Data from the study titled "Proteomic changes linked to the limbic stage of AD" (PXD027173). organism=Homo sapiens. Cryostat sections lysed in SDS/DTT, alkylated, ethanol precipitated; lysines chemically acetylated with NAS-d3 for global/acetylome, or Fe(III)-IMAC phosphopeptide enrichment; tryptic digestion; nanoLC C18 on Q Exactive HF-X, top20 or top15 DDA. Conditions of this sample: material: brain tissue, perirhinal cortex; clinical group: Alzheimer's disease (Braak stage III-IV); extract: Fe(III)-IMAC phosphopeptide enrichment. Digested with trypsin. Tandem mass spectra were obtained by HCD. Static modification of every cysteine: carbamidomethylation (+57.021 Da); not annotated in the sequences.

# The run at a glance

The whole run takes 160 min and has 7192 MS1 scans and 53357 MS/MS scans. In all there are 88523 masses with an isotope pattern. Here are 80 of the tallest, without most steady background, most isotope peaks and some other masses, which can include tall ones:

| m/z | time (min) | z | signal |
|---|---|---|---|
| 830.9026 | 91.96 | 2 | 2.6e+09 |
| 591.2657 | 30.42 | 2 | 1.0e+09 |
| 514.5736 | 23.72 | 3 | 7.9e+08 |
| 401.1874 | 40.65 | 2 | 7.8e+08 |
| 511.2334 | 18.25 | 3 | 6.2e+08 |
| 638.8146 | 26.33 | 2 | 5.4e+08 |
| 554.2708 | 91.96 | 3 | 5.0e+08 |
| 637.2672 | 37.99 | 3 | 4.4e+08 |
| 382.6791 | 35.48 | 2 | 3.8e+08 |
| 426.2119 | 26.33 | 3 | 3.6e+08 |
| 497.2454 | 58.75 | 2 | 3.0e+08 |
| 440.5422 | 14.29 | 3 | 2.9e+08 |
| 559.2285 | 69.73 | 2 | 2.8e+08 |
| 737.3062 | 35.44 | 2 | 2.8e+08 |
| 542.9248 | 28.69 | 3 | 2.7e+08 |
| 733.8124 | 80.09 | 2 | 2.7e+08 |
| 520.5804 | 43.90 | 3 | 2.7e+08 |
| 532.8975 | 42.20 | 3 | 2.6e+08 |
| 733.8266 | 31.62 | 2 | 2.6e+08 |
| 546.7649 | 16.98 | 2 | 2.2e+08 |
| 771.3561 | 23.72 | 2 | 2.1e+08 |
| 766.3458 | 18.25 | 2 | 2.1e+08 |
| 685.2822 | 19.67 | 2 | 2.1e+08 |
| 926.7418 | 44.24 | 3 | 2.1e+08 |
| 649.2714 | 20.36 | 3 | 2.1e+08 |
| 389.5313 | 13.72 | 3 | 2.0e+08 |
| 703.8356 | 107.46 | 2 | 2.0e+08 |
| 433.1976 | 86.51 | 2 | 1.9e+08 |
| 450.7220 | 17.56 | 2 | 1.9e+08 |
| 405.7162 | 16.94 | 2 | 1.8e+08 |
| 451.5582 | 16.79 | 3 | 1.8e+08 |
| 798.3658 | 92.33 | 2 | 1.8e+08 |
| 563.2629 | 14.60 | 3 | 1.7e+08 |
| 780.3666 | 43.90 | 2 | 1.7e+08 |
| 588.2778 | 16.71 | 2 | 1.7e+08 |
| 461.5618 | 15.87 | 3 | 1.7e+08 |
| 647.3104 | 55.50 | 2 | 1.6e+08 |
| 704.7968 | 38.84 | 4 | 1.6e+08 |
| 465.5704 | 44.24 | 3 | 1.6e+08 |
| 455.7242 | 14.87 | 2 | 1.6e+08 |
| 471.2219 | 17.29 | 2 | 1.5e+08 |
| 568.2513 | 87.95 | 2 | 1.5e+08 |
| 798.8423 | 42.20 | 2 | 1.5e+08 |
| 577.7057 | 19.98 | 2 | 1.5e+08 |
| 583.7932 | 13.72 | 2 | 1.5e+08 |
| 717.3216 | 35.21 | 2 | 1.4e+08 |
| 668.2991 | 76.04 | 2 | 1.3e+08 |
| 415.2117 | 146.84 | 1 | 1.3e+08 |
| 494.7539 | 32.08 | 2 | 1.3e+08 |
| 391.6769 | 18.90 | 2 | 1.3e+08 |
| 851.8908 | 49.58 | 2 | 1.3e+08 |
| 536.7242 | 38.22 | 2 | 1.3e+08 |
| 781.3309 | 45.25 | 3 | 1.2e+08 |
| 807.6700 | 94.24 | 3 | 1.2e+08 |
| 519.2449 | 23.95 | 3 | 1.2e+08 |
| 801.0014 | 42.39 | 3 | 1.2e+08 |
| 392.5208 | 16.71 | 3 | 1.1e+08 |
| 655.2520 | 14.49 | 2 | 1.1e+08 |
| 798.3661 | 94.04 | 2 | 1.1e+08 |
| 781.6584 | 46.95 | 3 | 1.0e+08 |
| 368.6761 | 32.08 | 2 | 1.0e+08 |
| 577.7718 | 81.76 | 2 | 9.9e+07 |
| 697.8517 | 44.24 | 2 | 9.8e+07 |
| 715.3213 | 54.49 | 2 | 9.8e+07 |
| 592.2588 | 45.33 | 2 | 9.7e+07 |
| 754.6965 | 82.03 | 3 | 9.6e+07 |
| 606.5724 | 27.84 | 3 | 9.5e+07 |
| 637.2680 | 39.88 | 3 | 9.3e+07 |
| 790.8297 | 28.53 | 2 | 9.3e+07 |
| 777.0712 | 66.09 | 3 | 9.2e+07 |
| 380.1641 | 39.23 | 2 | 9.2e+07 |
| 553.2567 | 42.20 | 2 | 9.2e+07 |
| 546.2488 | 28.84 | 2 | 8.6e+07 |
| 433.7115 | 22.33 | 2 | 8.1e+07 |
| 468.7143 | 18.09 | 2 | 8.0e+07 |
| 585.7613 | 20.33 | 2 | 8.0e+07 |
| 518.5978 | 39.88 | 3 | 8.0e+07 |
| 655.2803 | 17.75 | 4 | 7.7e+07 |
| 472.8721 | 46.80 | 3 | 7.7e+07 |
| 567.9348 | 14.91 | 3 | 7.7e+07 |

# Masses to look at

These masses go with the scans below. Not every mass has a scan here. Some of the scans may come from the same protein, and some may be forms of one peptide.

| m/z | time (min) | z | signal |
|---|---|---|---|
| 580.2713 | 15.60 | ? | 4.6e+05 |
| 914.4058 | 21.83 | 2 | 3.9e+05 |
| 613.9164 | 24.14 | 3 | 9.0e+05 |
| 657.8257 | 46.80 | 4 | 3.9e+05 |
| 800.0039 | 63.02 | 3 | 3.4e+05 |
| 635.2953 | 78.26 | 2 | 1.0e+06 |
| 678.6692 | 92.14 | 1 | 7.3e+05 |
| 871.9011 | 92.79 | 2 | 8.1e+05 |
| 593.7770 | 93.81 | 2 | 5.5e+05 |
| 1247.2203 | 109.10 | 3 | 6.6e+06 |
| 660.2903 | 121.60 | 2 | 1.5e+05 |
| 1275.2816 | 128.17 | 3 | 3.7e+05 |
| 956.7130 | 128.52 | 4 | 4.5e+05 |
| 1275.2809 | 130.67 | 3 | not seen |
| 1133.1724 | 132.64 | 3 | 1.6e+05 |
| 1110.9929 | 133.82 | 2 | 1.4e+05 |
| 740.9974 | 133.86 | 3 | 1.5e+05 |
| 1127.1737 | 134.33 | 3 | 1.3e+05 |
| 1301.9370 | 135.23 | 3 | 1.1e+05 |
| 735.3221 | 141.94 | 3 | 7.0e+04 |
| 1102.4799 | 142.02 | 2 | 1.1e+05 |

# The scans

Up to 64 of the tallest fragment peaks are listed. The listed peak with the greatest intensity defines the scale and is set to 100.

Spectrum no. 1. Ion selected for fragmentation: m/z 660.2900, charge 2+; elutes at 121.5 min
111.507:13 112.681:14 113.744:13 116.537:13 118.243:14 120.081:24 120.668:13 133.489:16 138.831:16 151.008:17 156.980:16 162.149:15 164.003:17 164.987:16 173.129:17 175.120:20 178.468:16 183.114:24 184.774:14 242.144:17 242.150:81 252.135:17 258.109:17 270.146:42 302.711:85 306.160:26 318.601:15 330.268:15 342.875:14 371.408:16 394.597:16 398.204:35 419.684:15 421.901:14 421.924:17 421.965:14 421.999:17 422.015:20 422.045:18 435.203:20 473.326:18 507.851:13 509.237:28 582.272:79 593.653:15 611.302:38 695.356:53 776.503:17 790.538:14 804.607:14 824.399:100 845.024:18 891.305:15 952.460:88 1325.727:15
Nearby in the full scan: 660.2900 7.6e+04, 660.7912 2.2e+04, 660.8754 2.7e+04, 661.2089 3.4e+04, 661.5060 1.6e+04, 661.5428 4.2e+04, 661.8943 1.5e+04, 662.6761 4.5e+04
Marked peaks: immonium F = 120.081, y1 = 175.120, b3-H3PO4 = 270.146, y2 = 306.160, b4-H3PO4 = 398.204, y3 = 435.203, y4 = 582.272, p-H3PO4++ = 611.302, y5 = 695.356, y6 = 824.399, y7 = 952.460
Top candidate: SS(ph)IQELFEMR (likely, 65%) or S(ph)SIQELFEMR (long shot, 35%)
The doubt is over which residue is modified.

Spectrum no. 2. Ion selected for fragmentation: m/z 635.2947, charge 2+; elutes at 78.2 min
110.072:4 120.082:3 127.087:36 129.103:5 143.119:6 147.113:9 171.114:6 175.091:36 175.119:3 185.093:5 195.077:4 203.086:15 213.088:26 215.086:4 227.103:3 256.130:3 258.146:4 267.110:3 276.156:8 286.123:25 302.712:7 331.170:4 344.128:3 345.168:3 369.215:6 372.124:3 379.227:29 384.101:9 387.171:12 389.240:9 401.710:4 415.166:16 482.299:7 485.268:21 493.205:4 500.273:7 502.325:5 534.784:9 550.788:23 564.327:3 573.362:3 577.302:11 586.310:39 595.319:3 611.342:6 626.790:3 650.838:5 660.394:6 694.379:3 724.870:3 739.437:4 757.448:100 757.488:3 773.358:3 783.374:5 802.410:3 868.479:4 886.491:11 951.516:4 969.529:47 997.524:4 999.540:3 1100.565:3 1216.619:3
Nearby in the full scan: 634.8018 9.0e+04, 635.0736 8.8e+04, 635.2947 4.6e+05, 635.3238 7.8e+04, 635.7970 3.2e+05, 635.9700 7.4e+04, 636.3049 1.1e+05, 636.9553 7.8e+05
Marked peaks: y1-H2O = 129.103, y1 = 147.113, a2 = 175.091, internal PS = 185.093, b2 = 203.086, internal EP = 227.103, internal PSA = 256.130, y2-H2O = 258.146, y2 = 276.156, b3-H3PO4 = 286.123, internal PSAL = 369.215, y7++ = 379.227, b3 = 384.101, y3 = 389.240, b4-H3PO4 = 415.166, internal PSALI = 482.299, y9-H3PO4++ = 485.268, y4 = 502.325, y10-H3PO4++ = 550.788, y5 = 573.362, p-H3PO4++ = 586.310, internal PSALIE = 611.342, y6 = 660.394, y7-H2O = 739.437, y7 = 757.448, b8-H3PO4 = 783.374, y8-H2O = 868.479, y8 = 886.491, y9-H3PO4 = 969.529, y10-H3PO4 = 1100.565
Top candidate: AMT(ph)EPSALIEK (near certain, 99%)

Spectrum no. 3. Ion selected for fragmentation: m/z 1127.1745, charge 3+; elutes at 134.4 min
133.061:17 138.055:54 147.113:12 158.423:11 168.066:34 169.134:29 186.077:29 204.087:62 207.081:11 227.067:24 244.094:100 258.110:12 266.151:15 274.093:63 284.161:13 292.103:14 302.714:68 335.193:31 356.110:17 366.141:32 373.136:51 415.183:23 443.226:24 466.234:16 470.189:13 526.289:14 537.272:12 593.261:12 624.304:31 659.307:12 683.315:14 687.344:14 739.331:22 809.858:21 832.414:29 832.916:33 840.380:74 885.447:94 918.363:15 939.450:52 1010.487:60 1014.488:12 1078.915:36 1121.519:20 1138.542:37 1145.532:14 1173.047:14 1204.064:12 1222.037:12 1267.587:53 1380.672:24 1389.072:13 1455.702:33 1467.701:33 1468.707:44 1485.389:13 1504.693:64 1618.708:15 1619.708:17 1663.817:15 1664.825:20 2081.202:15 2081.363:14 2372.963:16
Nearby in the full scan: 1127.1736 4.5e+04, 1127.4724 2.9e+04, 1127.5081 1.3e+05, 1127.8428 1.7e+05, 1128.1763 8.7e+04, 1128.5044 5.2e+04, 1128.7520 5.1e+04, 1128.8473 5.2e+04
Marked peaks: y1 = 147.113, b2-NH3 = 227.067, b2 = 244.094, internal QE = 258.110, internal PVS-H2O = 266.151, internal PVS = 284.161, y3 = 335.193, b3-NH3 = 356.110, b3 = 373.136, internal PTTD = 415.183, y4 = 466.234, b4 = 470.189, internal PVSLE = 526.289, y5 = 537.272, y6 = 624.304, internal PTTDML = 659.307, y7 = 739.331, b14-H3PO4++ = 809.858, y16++ = 832.414, y16++ isotope = 832.916, y8 = 840.380, y9 = 939.450, y10 = 1010.487, y11-NH3 = 1121.519, y11 = 1138.542, y12 = 1267.587, y13 = 1380.672, y14 = 1467.701, y14 isotope = 1468.707, b14-H3PO4 = 1618.708, b14-H3PO4 isotope = 1619.708, y16 = 1663.817, y16 isotope = 1664.825
Top candidate: DQEPTTDMLKQDS(ph)FPVSLEQAVTDSAMTSK (likely, 65%) or DQEPTT(ph)DMLKQDSFPVSLEQAVTDSAMTSK (long shot, 20%) or DQEPT(ph)TDMLKQDSFPVSLEQAVTDSAMTSK (long shot, 15%)
The doubt is over which residue is modified.

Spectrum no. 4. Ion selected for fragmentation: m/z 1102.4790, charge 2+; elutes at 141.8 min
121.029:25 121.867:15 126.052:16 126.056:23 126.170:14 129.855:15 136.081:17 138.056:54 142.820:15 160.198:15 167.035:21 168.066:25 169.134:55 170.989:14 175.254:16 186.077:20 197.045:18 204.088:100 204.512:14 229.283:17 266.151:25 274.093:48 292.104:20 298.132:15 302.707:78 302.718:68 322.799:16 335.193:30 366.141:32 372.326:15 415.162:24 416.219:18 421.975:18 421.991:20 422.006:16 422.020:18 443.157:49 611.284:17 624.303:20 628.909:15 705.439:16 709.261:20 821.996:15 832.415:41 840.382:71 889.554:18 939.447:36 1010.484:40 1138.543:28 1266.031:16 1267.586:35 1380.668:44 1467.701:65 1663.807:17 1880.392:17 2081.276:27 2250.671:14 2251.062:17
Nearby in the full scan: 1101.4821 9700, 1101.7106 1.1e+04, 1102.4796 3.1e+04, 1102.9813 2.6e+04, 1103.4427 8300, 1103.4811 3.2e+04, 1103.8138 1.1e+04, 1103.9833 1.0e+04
Marked peaks: y3 = 335.193, b4-H3PO4 = 443.157, y6 = 624.303, y16++ = 832.415, y8 = 840.382, y9 = 939.447, y10 = 1010.484, y11 = 1138.543, y12 = 1267.586, y13 = 1380.668, y14 = 1467.701
Top candidate: (pyro)-QDS(ph)FPVSLEQAVTDSAMTSK (near certain, 99%)

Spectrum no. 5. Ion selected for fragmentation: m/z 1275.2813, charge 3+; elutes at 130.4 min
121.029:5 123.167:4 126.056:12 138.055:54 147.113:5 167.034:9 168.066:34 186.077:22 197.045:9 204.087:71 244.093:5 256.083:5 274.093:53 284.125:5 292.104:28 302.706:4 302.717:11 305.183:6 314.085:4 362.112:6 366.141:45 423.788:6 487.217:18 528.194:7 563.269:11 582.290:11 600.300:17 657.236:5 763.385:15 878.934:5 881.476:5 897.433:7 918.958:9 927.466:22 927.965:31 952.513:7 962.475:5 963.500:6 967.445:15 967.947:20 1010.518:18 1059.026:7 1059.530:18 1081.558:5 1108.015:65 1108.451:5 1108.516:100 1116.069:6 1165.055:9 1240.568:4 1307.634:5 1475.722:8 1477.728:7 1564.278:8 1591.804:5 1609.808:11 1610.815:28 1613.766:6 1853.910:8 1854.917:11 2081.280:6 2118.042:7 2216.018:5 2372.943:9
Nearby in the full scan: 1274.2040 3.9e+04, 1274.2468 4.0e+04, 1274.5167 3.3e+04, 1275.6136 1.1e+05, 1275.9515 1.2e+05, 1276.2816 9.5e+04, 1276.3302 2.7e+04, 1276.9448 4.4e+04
Marked peaks: y1 = 147.113, b2 = 244.093, y3 = 305.183, internal PPS(ph) = 362.112, b5 = 487.217, y5 = 563.269, b6-H2O = 582.290, b6 = 600.300, y7 = 763.385, y17++ = 878.934, b9 = 881.476, y18-NH3++ = 918.958, y18++ = 927.466, y18++ isotope = 927.965, b10 = 952.513, y9 = 963.500, y21-H3PO4++ = 1059.026, y21-H3PO4++ isotope = 1059.530, b11 = 1081.558, y21++ = 1108.015, y21++ isotope = 1108.516, y12 = 1307.634, y14 = 1475.722, b16-H2O = 1591.804, b16 = 1609.808, y18 = 1853.910, y36++ = 1854.917
Top candidate: DQTAALPLAAEETANLPPS(ph)PPPSPASEQTVTVEEASK (very likely, 85%)

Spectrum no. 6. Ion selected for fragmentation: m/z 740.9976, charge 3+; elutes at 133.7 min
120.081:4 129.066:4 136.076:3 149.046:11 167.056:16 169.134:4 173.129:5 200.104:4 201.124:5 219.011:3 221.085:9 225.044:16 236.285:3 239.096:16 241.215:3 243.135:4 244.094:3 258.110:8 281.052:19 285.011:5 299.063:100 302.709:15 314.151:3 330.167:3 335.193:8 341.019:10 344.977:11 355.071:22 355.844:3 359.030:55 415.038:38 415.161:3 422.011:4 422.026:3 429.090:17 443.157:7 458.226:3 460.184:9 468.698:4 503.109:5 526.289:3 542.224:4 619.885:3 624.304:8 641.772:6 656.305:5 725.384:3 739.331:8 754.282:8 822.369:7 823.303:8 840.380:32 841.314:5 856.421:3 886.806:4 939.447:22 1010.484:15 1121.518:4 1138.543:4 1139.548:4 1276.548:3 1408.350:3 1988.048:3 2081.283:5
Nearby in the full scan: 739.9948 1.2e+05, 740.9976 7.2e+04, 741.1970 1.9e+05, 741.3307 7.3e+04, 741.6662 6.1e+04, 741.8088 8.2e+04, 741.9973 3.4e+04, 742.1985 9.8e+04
Compared with scan 4, the neutral mass is about 17.03 Da heavier. Recurring here: scan 4's y3, y6, y8, y9, y10 and y11.
Marked peaks: immonium F = 120.081, b2 = 244.094, internal SLE = 330.167, y3 = 335.193, internal SLEQ = 458.226, b4-H3PO4 = 460.184, internal PVSLE = 526.289, y6 = 624.304, b6-H3PO4 = 656.305, y7 = 739.331, b6 = 754.282, y8-H2O = 822.369, b7-H2O = 823.303, y8 = 840.380, b7 = 841.314, b8-H3PO4 = 856.421, y9 = 939.447, y10 = 1010.484, y11-NH3 = 1121.518, y11 = 1138.543, y11 isotope = 1139.548
Top candidate: QDS(ph)FPVSLEQAVTDSAMTSK (near certain, 98%)

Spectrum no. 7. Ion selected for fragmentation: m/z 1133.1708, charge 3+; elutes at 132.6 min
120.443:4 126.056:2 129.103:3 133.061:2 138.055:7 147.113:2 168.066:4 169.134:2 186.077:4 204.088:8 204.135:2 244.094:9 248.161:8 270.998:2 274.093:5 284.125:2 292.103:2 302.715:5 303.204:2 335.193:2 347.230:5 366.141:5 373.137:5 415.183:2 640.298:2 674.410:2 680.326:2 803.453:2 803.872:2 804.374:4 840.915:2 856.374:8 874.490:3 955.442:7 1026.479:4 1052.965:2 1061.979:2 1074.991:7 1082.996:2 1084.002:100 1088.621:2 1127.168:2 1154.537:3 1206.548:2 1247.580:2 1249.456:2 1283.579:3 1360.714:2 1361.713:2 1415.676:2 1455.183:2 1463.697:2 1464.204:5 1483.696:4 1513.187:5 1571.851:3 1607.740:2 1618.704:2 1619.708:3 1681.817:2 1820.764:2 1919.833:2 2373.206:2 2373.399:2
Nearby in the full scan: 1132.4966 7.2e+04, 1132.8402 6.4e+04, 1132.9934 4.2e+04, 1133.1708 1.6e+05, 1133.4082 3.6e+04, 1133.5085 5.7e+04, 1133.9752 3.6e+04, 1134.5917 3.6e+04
Marked peaks: y1-H2O = 129.103, y1 = 147.113, b2 = 244.094, y3 = 335.193, b3 = 373.137, y6 = 640.298, y8 = 856.374, y9 = 955.442, y10 = 1026.479, y11 = 1154.537, y12 = 1283.579, y14 = 1483.696, b14-H3PO4 = 1618.704, b14-H3PO4 isotope = 1619.708
Top candidate: DQEPTTDMLKQDS(ph)FPVSLEQAVTDSAM(ox)TSK selected as M+2 (toss-up, 50%) or DQEPTT(ph)DMLKQDSFPVSLEQAVTDSAM(ox)TSK selected as M+2 (long shot, 15%) or DQEPT(ph)TDMLKQDSFPVSLEQAVTDSAM(ox)TSK selected as M+2 (long shot, 15%) or DQEPTTDMLKQ(deam)DS(ph)FPVSLEQAVTDSAM(ox)TSK selected as M+1 (long shot, 5%)

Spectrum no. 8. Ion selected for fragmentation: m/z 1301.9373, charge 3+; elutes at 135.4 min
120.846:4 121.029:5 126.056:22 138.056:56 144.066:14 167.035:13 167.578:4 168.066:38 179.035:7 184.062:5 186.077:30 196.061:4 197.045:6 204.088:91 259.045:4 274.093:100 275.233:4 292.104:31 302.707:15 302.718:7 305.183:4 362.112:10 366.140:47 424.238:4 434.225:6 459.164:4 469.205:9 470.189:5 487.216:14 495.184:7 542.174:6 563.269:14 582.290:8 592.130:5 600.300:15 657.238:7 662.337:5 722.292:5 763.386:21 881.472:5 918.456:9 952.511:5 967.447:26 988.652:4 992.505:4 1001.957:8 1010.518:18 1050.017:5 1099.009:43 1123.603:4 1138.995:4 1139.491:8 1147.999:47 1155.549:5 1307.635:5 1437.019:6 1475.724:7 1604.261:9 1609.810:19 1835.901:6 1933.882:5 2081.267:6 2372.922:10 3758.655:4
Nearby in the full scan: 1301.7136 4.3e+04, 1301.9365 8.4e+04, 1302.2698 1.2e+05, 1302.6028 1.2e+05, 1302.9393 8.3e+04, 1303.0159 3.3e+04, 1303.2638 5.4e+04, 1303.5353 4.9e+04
Compared with scan 5, the neutral mass is about 79.97 Da heavier. Recurring here: that scan's b9, b10, b16, y3, y5, y7, y12 and y14. Moved by the same mass, divided by the ion's charge: that scan's y18 to 1933.882, y18++ to 967.447, y21++ to 1147.999.
Marked peaks: y3 = 305.183, internal PPS(ph) = 362.112, y4 = 434.225, internal PPS(ph)P = 459.164, b5-H2O = 469.205, b5-NH3 = 470.189, b5 = 487.216, y5 = 563.269, b6-H2O = 582.290, b6 = 600.300, y6 = 662.337, y7 = 763.386, b9 = 881.472, y18-H3PO4++ = 918.456, b10 = 952.511, y18++ = 967.447, y19-H3PO4++ = 1001.957, y21-H3PO4++ = 1099.009, y21-H2O++ = 1138.995, y21-NH3++ = 1139.491, y21++ = 1147.999, y22-H3PO4++ = 1155.549, y12 = 1307.635, y14 = 1475.724, b16 = 1609.810, y18-H3PO4 = 1835.901, y18 = 1933.882
Top candidate: DQTAALPLAAEETANLPPS(ph)PPPS(ph)PASEQTVTVEEASK (very likely, 90%)

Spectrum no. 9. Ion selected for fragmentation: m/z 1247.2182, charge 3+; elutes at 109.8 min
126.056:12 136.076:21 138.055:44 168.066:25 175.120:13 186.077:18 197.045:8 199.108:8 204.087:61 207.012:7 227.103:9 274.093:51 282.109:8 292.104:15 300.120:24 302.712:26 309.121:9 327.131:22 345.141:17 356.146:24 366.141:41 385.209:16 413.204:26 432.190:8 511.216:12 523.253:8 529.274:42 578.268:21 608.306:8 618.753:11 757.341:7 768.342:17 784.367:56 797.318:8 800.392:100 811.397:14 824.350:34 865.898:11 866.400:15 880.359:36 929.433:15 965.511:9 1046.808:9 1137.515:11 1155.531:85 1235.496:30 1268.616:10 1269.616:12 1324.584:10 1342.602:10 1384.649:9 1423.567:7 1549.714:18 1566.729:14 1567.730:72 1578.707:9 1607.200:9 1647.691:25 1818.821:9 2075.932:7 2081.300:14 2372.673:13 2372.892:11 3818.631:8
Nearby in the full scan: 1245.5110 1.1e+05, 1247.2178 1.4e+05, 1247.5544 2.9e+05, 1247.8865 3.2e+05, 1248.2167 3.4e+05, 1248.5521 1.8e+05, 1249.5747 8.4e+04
Marked peaks: immonium Y = 136.076, y1 = 175.120, internal PE-CO = 199.108, internal PE = 227.103, internal PSD-H2O = 282.109, internal PSD = 300.120, b3-H2O = 327.131, b3 = 345.141, internal PEE = 356.146, internal PSDL = 413.204, b5-H3PO4 = 511.216, internal PPAQE = 523.253, y4 = 529.274, y10++ = 578.268, y14++ = 784.367, y7 = 800.392, y15++ = 865.898, y15++ isotope = 866.400, y8 = 929.433, y10-H2O = 1137.515, y10 = 1155.531, y11 = 1268.616, y11 isotope = 1269.616, b13-H3PO4 = 1324.584, y14-H2O = 1549.714, y14 = 1567.730
Top candidate: ESQPS(ph)PPAQEAGYSTLAQSYPSDLPEEPSSPQER (toss-up, 50%) or ESQPSPPAQEAGYSTLAQS(ph)YPSDLPEEPSSPQER (long shot, 15%) or ESQPSPPAQEAGYS(ph)TLAQSYPSDLPEEPSSPQER (long shot, 10%) or ESQPSPPAQEAGYST(ph)LAQSYPSDLPEEPSSPQER (long shot, 5%)
The doubt is over which residue is modified.

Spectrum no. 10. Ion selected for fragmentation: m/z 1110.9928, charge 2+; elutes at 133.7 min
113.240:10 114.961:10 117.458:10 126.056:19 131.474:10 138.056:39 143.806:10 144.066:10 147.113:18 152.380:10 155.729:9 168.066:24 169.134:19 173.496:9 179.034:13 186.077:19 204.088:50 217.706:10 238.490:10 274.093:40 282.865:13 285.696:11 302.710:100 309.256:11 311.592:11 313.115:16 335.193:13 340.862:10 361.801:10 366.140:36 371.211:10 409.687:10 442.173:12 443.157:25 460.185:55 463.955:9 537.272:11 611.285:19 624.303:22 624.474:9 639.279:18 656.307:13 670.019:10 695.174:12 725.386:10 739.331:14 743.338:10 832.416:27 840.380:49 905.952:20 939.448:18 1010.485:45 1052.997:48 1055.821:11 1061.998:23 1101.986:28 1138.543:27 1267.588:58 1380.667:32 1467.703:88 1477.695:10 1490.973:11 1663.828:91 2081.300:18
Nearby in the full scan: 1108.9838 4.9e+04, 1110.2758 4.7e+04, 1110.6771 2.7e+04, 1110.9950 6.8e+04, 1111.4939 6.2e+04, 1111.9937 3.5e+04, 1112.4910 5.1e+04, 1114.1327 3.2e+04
The same neutral mass as scan 6, in a different charge state and at about the same time. The peaks in common include scan 6's y3, y6, y7, y8, y9, y10 and y11.
Marked peaks: y1 = 147.113, b3-H3PO4 = 313.115, y3 = 335.193, b4-H3PO4 = 460.185, y5 = 537.272, y6 = 624.303, b6-H3PO4 = 656.307, y7 = 739.331, b7-H3PO4 = 743.338, y16++ = 832.416, y8 = 840.380, y17++ = 905.952, y9 = 939.448, y10 = 1010.485, p-H3PO4++ = 1061.998, p-H2O++ = 1101.986, y11 = 1138.543, y12 = 1267.588, y13 = 1380.667, y14 = 1467.703, y16 = 1663.828
Top candidate: QDS(ph)FPVSLEQAVTDSAMTSK (near certain, 99%)

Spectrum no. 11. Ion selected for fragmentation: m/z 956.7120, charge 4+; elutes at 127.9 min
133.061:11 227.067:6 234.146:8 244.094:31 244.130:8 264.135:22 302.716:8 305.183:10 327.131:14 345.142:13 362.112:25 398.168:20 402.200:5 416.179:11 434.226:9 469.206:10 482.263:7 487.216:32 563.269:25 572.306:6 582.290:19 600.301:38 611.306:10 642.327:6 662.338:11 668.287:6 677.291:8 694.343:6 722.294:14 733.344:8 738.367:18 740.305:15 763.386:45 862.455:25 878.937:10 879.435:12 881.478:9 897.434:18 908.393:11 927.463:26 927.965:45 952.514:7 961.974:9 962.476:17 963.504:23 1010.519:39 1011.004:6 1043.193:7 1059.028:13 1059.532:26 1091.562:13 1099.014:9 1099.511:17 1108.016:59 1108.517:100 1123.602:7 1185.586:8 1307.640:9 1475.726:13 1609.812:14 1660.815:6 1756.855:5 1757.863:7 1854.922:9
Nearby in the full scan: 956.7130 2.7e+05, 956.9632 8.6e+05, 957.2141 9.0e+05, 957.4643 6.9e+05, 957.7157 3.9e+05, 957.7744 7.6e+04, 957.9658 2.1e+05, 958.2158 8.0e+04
The same neutral mass as scan 5, at another charge, but 2 min earlier. The peaks in common include that scan's y5, y7, y9, y12, y14, y17++, y18++ and y21++.
Marked peaks: b2-NH3 = 227.067, y2 = 234.146, b2 = 244.094, internal TAA = 244.130, y3 = 305.183, b3-H2O = 327.131, b3 = 345.142, internal PPS(ph) = 362.112, b4-H2O = 398.168, b4 = 416.179, y4 = 434.226, b5-H2O = 469.206, internal PLAAE = 482.263, b5 = 487.216, y5 = 563.269, a6 = 572.306, b6-H2O = 582.290, b6 = 600.301, internal PLAAEE = 611.306, y6 = 662.338, y14++ = 738.367, y7 = 763.386, y8 = 862.455, y17++ = 878.937, y17++ isotope = 879.435, b9 = 881.478, y18++ = 927.463, y18++ isotope = 927.965, b10 = 952.514, y19-H3PO4++ = 961.974, y19-H3PO4++ isotope = 962.476, y9 = 963.504, y21-H3PO4++ = 1059.028, y21-H3PO4++ isotope = 1059.532, y10 = 1091.562, y21-H2O++ = 1099.014, y21-NH3++ = 1099.511, y21++ = 1108.016, y21++ isotope = 1108.517, y12 = 1307.640, y14 = 1475.726, b16 = 1609.812, y32-NH3++ = 1660.815, y17 = 1756.855, y17 isotope = 1757.863
Top candidate: DQTAALPLAAEETANLPPS(ph)PPPSPASEQTVTVEEASK (near certain, 99%)

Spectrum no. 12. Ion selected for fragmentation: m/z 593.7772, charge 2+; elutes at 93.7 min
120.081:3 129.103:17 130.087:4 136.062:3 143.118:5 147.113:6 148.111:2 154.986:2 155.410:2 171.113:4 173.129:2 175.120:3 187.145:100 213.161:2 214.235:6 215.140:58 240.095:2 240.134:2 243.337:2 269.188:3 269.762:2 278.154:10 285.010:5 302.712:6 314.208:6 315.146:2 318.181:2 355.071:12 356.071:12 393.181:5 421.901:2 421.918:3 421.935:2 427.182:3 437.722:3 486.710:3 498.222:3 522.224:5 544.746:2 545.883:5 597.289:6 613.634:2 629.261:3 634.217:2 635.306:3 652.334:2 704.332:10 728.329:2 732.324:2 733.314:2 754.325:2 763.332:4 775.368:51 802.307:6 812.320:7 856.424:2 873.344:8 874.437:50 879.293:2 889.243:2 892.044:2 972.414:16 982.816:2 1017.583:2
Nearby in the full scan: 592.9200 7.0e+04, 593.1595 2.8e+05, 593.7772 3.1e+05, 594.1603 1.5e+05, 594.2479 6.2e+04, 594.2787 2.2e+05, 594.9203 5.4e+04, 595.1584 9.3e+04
Marked peaks: y1-H2O = 129.103, y1-NH3 = 130.087, internal VA-CO = 143.118, y1 = 147.113, internal VA = 171.113, a2 = 187.145, internal LV = 213.161, b2 = 215.140, y2 = 278.154, b3 = 314.208, y3 = 393.181, y8-H3PO4++ = 437.722, y8++ = 486.710, y4 = 522.224, y5 = 635.306, y6-H3PO4 = 704.332, y7-H3PO4 = 775.368, y6 = 802.307, y7 = 873.344, y8-H3PO4 = 874.437, y8 = 972.414
Top candidate: TLVAS(ph)LEDMK (near certain, 99%)

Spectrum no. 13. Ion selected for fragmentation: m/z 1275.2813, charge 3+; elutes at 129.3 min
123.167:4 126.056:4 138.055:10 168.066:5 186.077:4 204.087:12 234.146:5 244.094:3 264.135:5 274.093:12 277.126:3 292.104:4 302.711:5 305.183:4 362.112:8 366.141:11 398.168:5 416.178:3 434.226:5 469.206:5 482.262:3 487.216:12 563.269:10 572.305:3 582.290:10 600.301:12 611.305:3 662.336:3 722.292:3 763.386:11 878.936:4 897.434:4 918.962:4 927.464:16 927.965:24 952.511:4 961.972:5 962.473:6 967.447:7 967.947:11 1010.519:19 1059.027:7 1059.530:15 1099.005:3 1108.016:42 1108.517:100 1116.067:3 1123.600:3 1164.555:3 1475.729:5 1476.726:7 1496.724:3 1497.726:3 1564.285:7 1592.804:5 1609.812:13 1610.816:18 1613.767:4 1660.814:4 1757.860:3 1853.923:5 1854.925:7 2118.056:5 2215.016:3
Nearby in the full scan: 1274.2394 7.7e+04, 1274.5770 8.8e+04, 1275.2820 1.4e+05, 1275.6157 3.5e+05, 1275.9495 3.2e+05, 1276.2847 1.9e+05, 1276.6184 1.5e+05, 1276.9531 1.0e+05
The same precursor as scan 5. Recurring here: that scan's y3, y5, y7, y14, y17++, y18, y18++ and y21++.
Marked peaks: y2 = 234.146, b2 = 244.094, y3 = 305.183, internal PPS(ph) = 362.112, b4-H2O = 398.168, b4 = 416.178, y4 = 434.226, b5-H2O = 469.206, internal PLAAE = 482.262, b5 = 487.216, y5 = 563.269, a6 = 572.305, b6-H2O = 582.290, b6 = 600.301, internal PLAAEE = 611.305, y6 = 662.336, y7 = 763.386, y17++ = 878.936, y18++ = 927.464, y18++ isotope = 927.965, b10 = 952.511, y19-H3PO4++ = 961.972, y19-H3PO4++ isotope = 962.473, y21-H3PO4++ = 1059.027, y21-H3PO4++ isotope = 1059.530, y21-H2O++ = 1099.005, y21++ = 1108.016, y21++ isotope = 1108.517, y22++ = 1164.555, y14 = 1475.729, y14 isotope = 1476.726, b15 = 1496.724, b15 isotope = 1497.726, b16 = 1609.812, b16 isotope = 1610.816, y32-NH3++ = 1660.814, y18 = 1853.923, y18 isotope = 1854.925, y21 = 2215.016
Top candidate: DQTAALPLAAEETANLPPS(ph)PPPSPASEQTVTVEEASK (near certain, 99%)

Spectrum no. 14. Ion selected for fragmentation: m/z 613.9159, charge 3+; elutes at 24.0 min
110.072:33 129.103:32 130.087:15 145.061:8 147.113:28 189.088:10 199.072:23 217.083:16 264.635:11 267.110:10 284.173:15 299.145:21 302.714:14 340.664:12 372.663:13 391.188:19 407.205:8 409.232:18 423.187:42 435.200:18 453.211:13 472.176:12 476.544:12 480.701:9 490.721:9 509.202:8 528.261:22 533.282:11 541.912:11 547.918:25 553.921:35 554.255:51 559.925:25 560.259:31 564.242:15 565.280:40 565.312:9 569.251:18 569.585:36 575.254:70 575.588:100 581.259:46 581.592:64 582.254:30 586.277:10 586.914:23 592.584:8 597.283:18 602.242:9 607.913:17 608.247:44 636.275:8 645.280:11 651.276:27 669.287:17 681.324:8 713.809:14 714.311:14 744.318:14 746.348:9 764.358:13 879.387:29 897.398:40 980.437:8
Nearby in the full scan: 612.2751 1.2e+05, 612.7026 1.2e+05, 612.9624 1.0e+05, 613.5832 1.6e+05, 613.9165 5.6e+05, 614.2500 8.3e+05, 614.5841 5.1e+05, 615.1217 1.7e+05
Marked peaks: immonium H = 110.072, y1-H2O = 129.103, y1-NH3 = 130.087, y1 = 147.113, a2 = 189.088, b2-H2O = 199.072, b2 = 217.083, y4++ = 264.635, internal HE = 267.110, y2 = 284.173, y5-H3PO4++ = 299.145, y6-H3PO4++ = 372.663, y7-H3PO4++ = 423.187, b4-H2O = 435.200, b4 = 453.211, y7++ = 472.176, y8-H3PO4++ = 480.701, b9-H2O++ = 490.721, y4 = 528.261, a5 = 554.255, b5-H2O = 564.242, p-H3PO4+++ = 581.259, p-H3PO4+++ isotope = 581.592, b5 = 582.254, p-CH4SO+++ = 592.584, y5-H3PO4 = 597.283, p-H2O+++ = 607.913, p-NH3+++ = 608.247, y11-H3PO4++ = 645.280, b6-H2O = 651.276, b6 = 669.287, y12-H3PO4++ = 713.809, y12-H3PO4++ isotope = 714.311, y6-H3PO4 = 744.318, b7-H2O = 764.358, b8-H2O = 879.387, b8 = 897.398, b9-H2O = 980.437
Top candidate: ESVHESIDTM(ox)S(ph)PM(ox)HK (near certain, 99%)

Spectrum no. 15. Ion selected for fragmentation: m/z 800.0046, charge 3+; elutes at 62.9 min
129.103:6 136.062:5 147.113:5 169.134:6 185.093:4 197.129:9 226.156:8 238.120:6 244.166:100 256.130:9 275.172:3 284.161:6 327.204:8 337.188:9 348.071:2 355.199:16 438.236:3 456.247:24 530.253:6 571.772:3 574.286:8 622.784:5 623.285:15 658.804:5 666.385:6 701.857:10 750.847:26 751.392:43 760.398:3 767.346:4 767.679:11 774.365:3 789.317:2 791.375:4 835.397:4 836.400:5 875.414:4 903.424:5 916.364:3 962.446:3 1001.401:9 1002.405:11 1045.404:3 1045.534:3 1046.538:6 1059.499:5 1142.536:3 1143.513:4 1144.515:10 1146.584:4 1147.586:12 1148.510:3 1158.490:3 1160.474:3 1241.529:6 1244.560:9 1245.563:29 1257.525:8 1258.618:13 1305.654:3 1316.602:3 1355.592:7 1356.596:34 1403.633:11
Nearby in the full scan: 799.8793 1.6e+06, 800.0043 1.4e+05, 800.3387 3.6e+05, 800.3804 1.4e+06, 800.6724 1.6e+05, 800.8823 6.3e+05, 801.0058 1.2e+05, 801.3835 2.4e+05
Marked peaks: y1-H2O = 129.103, y1 = 147.113, y2 = 275.172, y10++ = 530.253, y11-H3PO4++ = 571.772, y5 = 574.286, p-H3PO4+++ = 767.346, p-H3PO4+++ isotope = 767.679, y7 = 774.365, y8 = 875.414, b7 = 916.364, y9 = 962.446, b8 = 1045.404, y10 = 1059.499, y11-H3PO4 = 1142.536, b9 = 1158.490, b10-H3PO4 = 1241.529
Top candidate: MEFHDQQELT(ph)PSTAEPSDQK (very likely, 90%)

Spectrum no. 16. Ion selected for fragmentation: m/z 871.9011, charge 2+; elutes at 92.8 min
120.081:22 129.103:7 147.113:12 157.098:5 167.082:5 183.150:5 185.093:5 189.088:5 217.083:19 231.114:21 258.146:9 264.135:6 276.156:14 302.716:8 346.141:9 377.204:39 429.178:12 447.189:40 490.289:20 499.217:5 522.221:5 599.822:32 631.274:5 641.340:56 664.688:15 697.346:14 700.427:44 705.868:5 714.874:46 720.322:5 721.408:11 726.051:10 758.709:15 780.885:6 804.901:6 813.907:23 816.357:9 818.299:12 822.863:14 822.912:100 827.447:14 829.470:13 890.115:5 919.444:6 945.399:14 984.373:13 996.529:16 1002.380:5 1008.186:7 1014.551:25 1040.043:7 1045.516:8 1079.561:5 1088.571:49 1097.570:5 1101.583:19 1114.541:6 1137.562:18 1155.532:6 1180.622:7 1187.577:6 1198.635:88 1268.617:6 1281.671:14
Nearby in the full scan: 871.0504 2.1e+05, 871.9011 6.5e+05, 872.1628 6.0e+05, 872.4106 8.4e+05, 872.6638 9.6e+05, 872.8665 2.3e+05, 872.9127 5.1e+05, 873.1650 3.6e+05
Marked peaks: immonium F = 120.081, y1-H2O = 129.103, y1 = 147.113, internal PS-CO = 157.098, internal PS-H2O = 167.082, internal PS = 185.093, a2 = 189.088, b2 = 217.083, y2-H2O = 258.146, y2 = 276.156, b3-H2O = 346.141, y3 = 377.204, b4-H3PO4 = 447.189, y4 = 490.289, internal PSGQE = 499.217, y11++ = 599.822, b6-H3PO4 = 631.274, y12-H3PO4++ = 641.340, y6 = 700.427, y13-H3PO4++ = 714.874, b8-H3PO4 = 816.357, p-H3PO4++ = 822.912, y7 = 829.470, b9-H3PO4 = 945.399, y9 = 1014.551, y10 = 1101.583, b11-H3PO4 = 1155.532, y11-H2O = 1180.622, y11 = 1198.635, b12-H3PO4 = 1268.617, y12-H3PO4 = 1281.671
Top candidate: DTFT(ph)PSGQEPILTEK (near certain, 99%)

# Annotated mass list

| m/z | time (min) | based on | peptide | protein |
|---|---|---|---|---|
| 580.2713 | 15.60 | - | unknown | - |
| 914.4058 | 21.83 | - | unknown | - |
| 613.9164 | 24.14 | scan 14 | ESVHESIDTM(ox)S(ph)PM(ox)HK | MAP2 |
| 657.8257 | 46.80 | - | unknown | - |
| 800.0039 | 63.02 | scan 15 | MEFHDQQELT(ph)PSTAEPSDQK | MAP2 |
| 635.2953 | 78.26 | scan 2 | AMT(ph)EPSALIEK | MAP2 |
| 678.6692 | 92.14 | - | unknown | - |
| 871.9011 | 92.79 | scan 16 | DTFT(ph)PSGQEPILTEK | MAP2 |
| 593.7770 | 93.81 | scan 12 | TLVAS(ph)LEDMK | MAP2 |
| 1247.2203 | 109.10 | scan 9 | ESQPS(ph)PPAQEAGYSTLAQSYPSDLPEEPSSPQER (only a guess) | MAP2, if the peptide is right |
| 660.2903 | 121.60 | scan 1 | SS(ph)IQELFEMR (site uncertain) | MAP2 |
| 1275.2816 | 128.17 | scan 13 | DQTAALPLAAEETANLPPS(ph)PPPSPASEQTVTVEEASK | a variant or close relative of MAP2 |
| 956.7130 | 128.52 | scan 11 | DQTAALPLAAEETANLPPS(ph)PPPSPASEQTVTVEEASK | a variant or close relative of MAP2 |
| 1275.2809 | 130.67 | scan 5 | DQTAALPLAAEETANLPPS(ph)PPPSPASEQTVTVEEASK | a variant or close relative of MAP2 |
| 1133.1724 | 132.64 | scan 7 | DQEPTTDMLKQDS(ph)FPVSLEQAVTDSAM(ox)TSK selected as M+2 (modification uncertain) | MAP2 |
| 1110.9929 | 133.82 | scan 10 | QDS(ph)FPVSLEQAVTDSAMTSK | MAP2 |
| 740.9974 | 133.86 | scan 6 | QDS(ph)FPVSLEQAVTDSAMTSK | MAP2 |
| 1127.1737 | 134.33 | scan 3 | DQEPTTDMLKQDS(ph)FPVSLEQAVTDSAMTSK (site uncertain) | MAP2 |
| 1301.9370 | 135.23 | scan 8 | DQTAALPLAAEETANLPPS(ph)PPPS(ph)PASEQTVTVEEASK | a variant or close relative of MAP2 |
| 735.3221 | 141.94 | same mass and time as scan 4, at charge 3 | (pyro)-QDS(ph)FPVSLEQAVTDSAMTSK | MAP2 |
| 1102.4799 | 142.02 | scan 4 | (pyro)-QDS(ph)FPVSLEQAVTDSAMTSK | MAP2 |

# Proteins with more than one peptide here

- Scans 1, 2, 3, 4, 5, 6, 7, 8, 10, 11, 12, 13, 14, 15 and 16: 9 peptides of Microtubule-associated protein 2 (MAP2, P11137) or of its close relatives. Scan 9 may belong here too.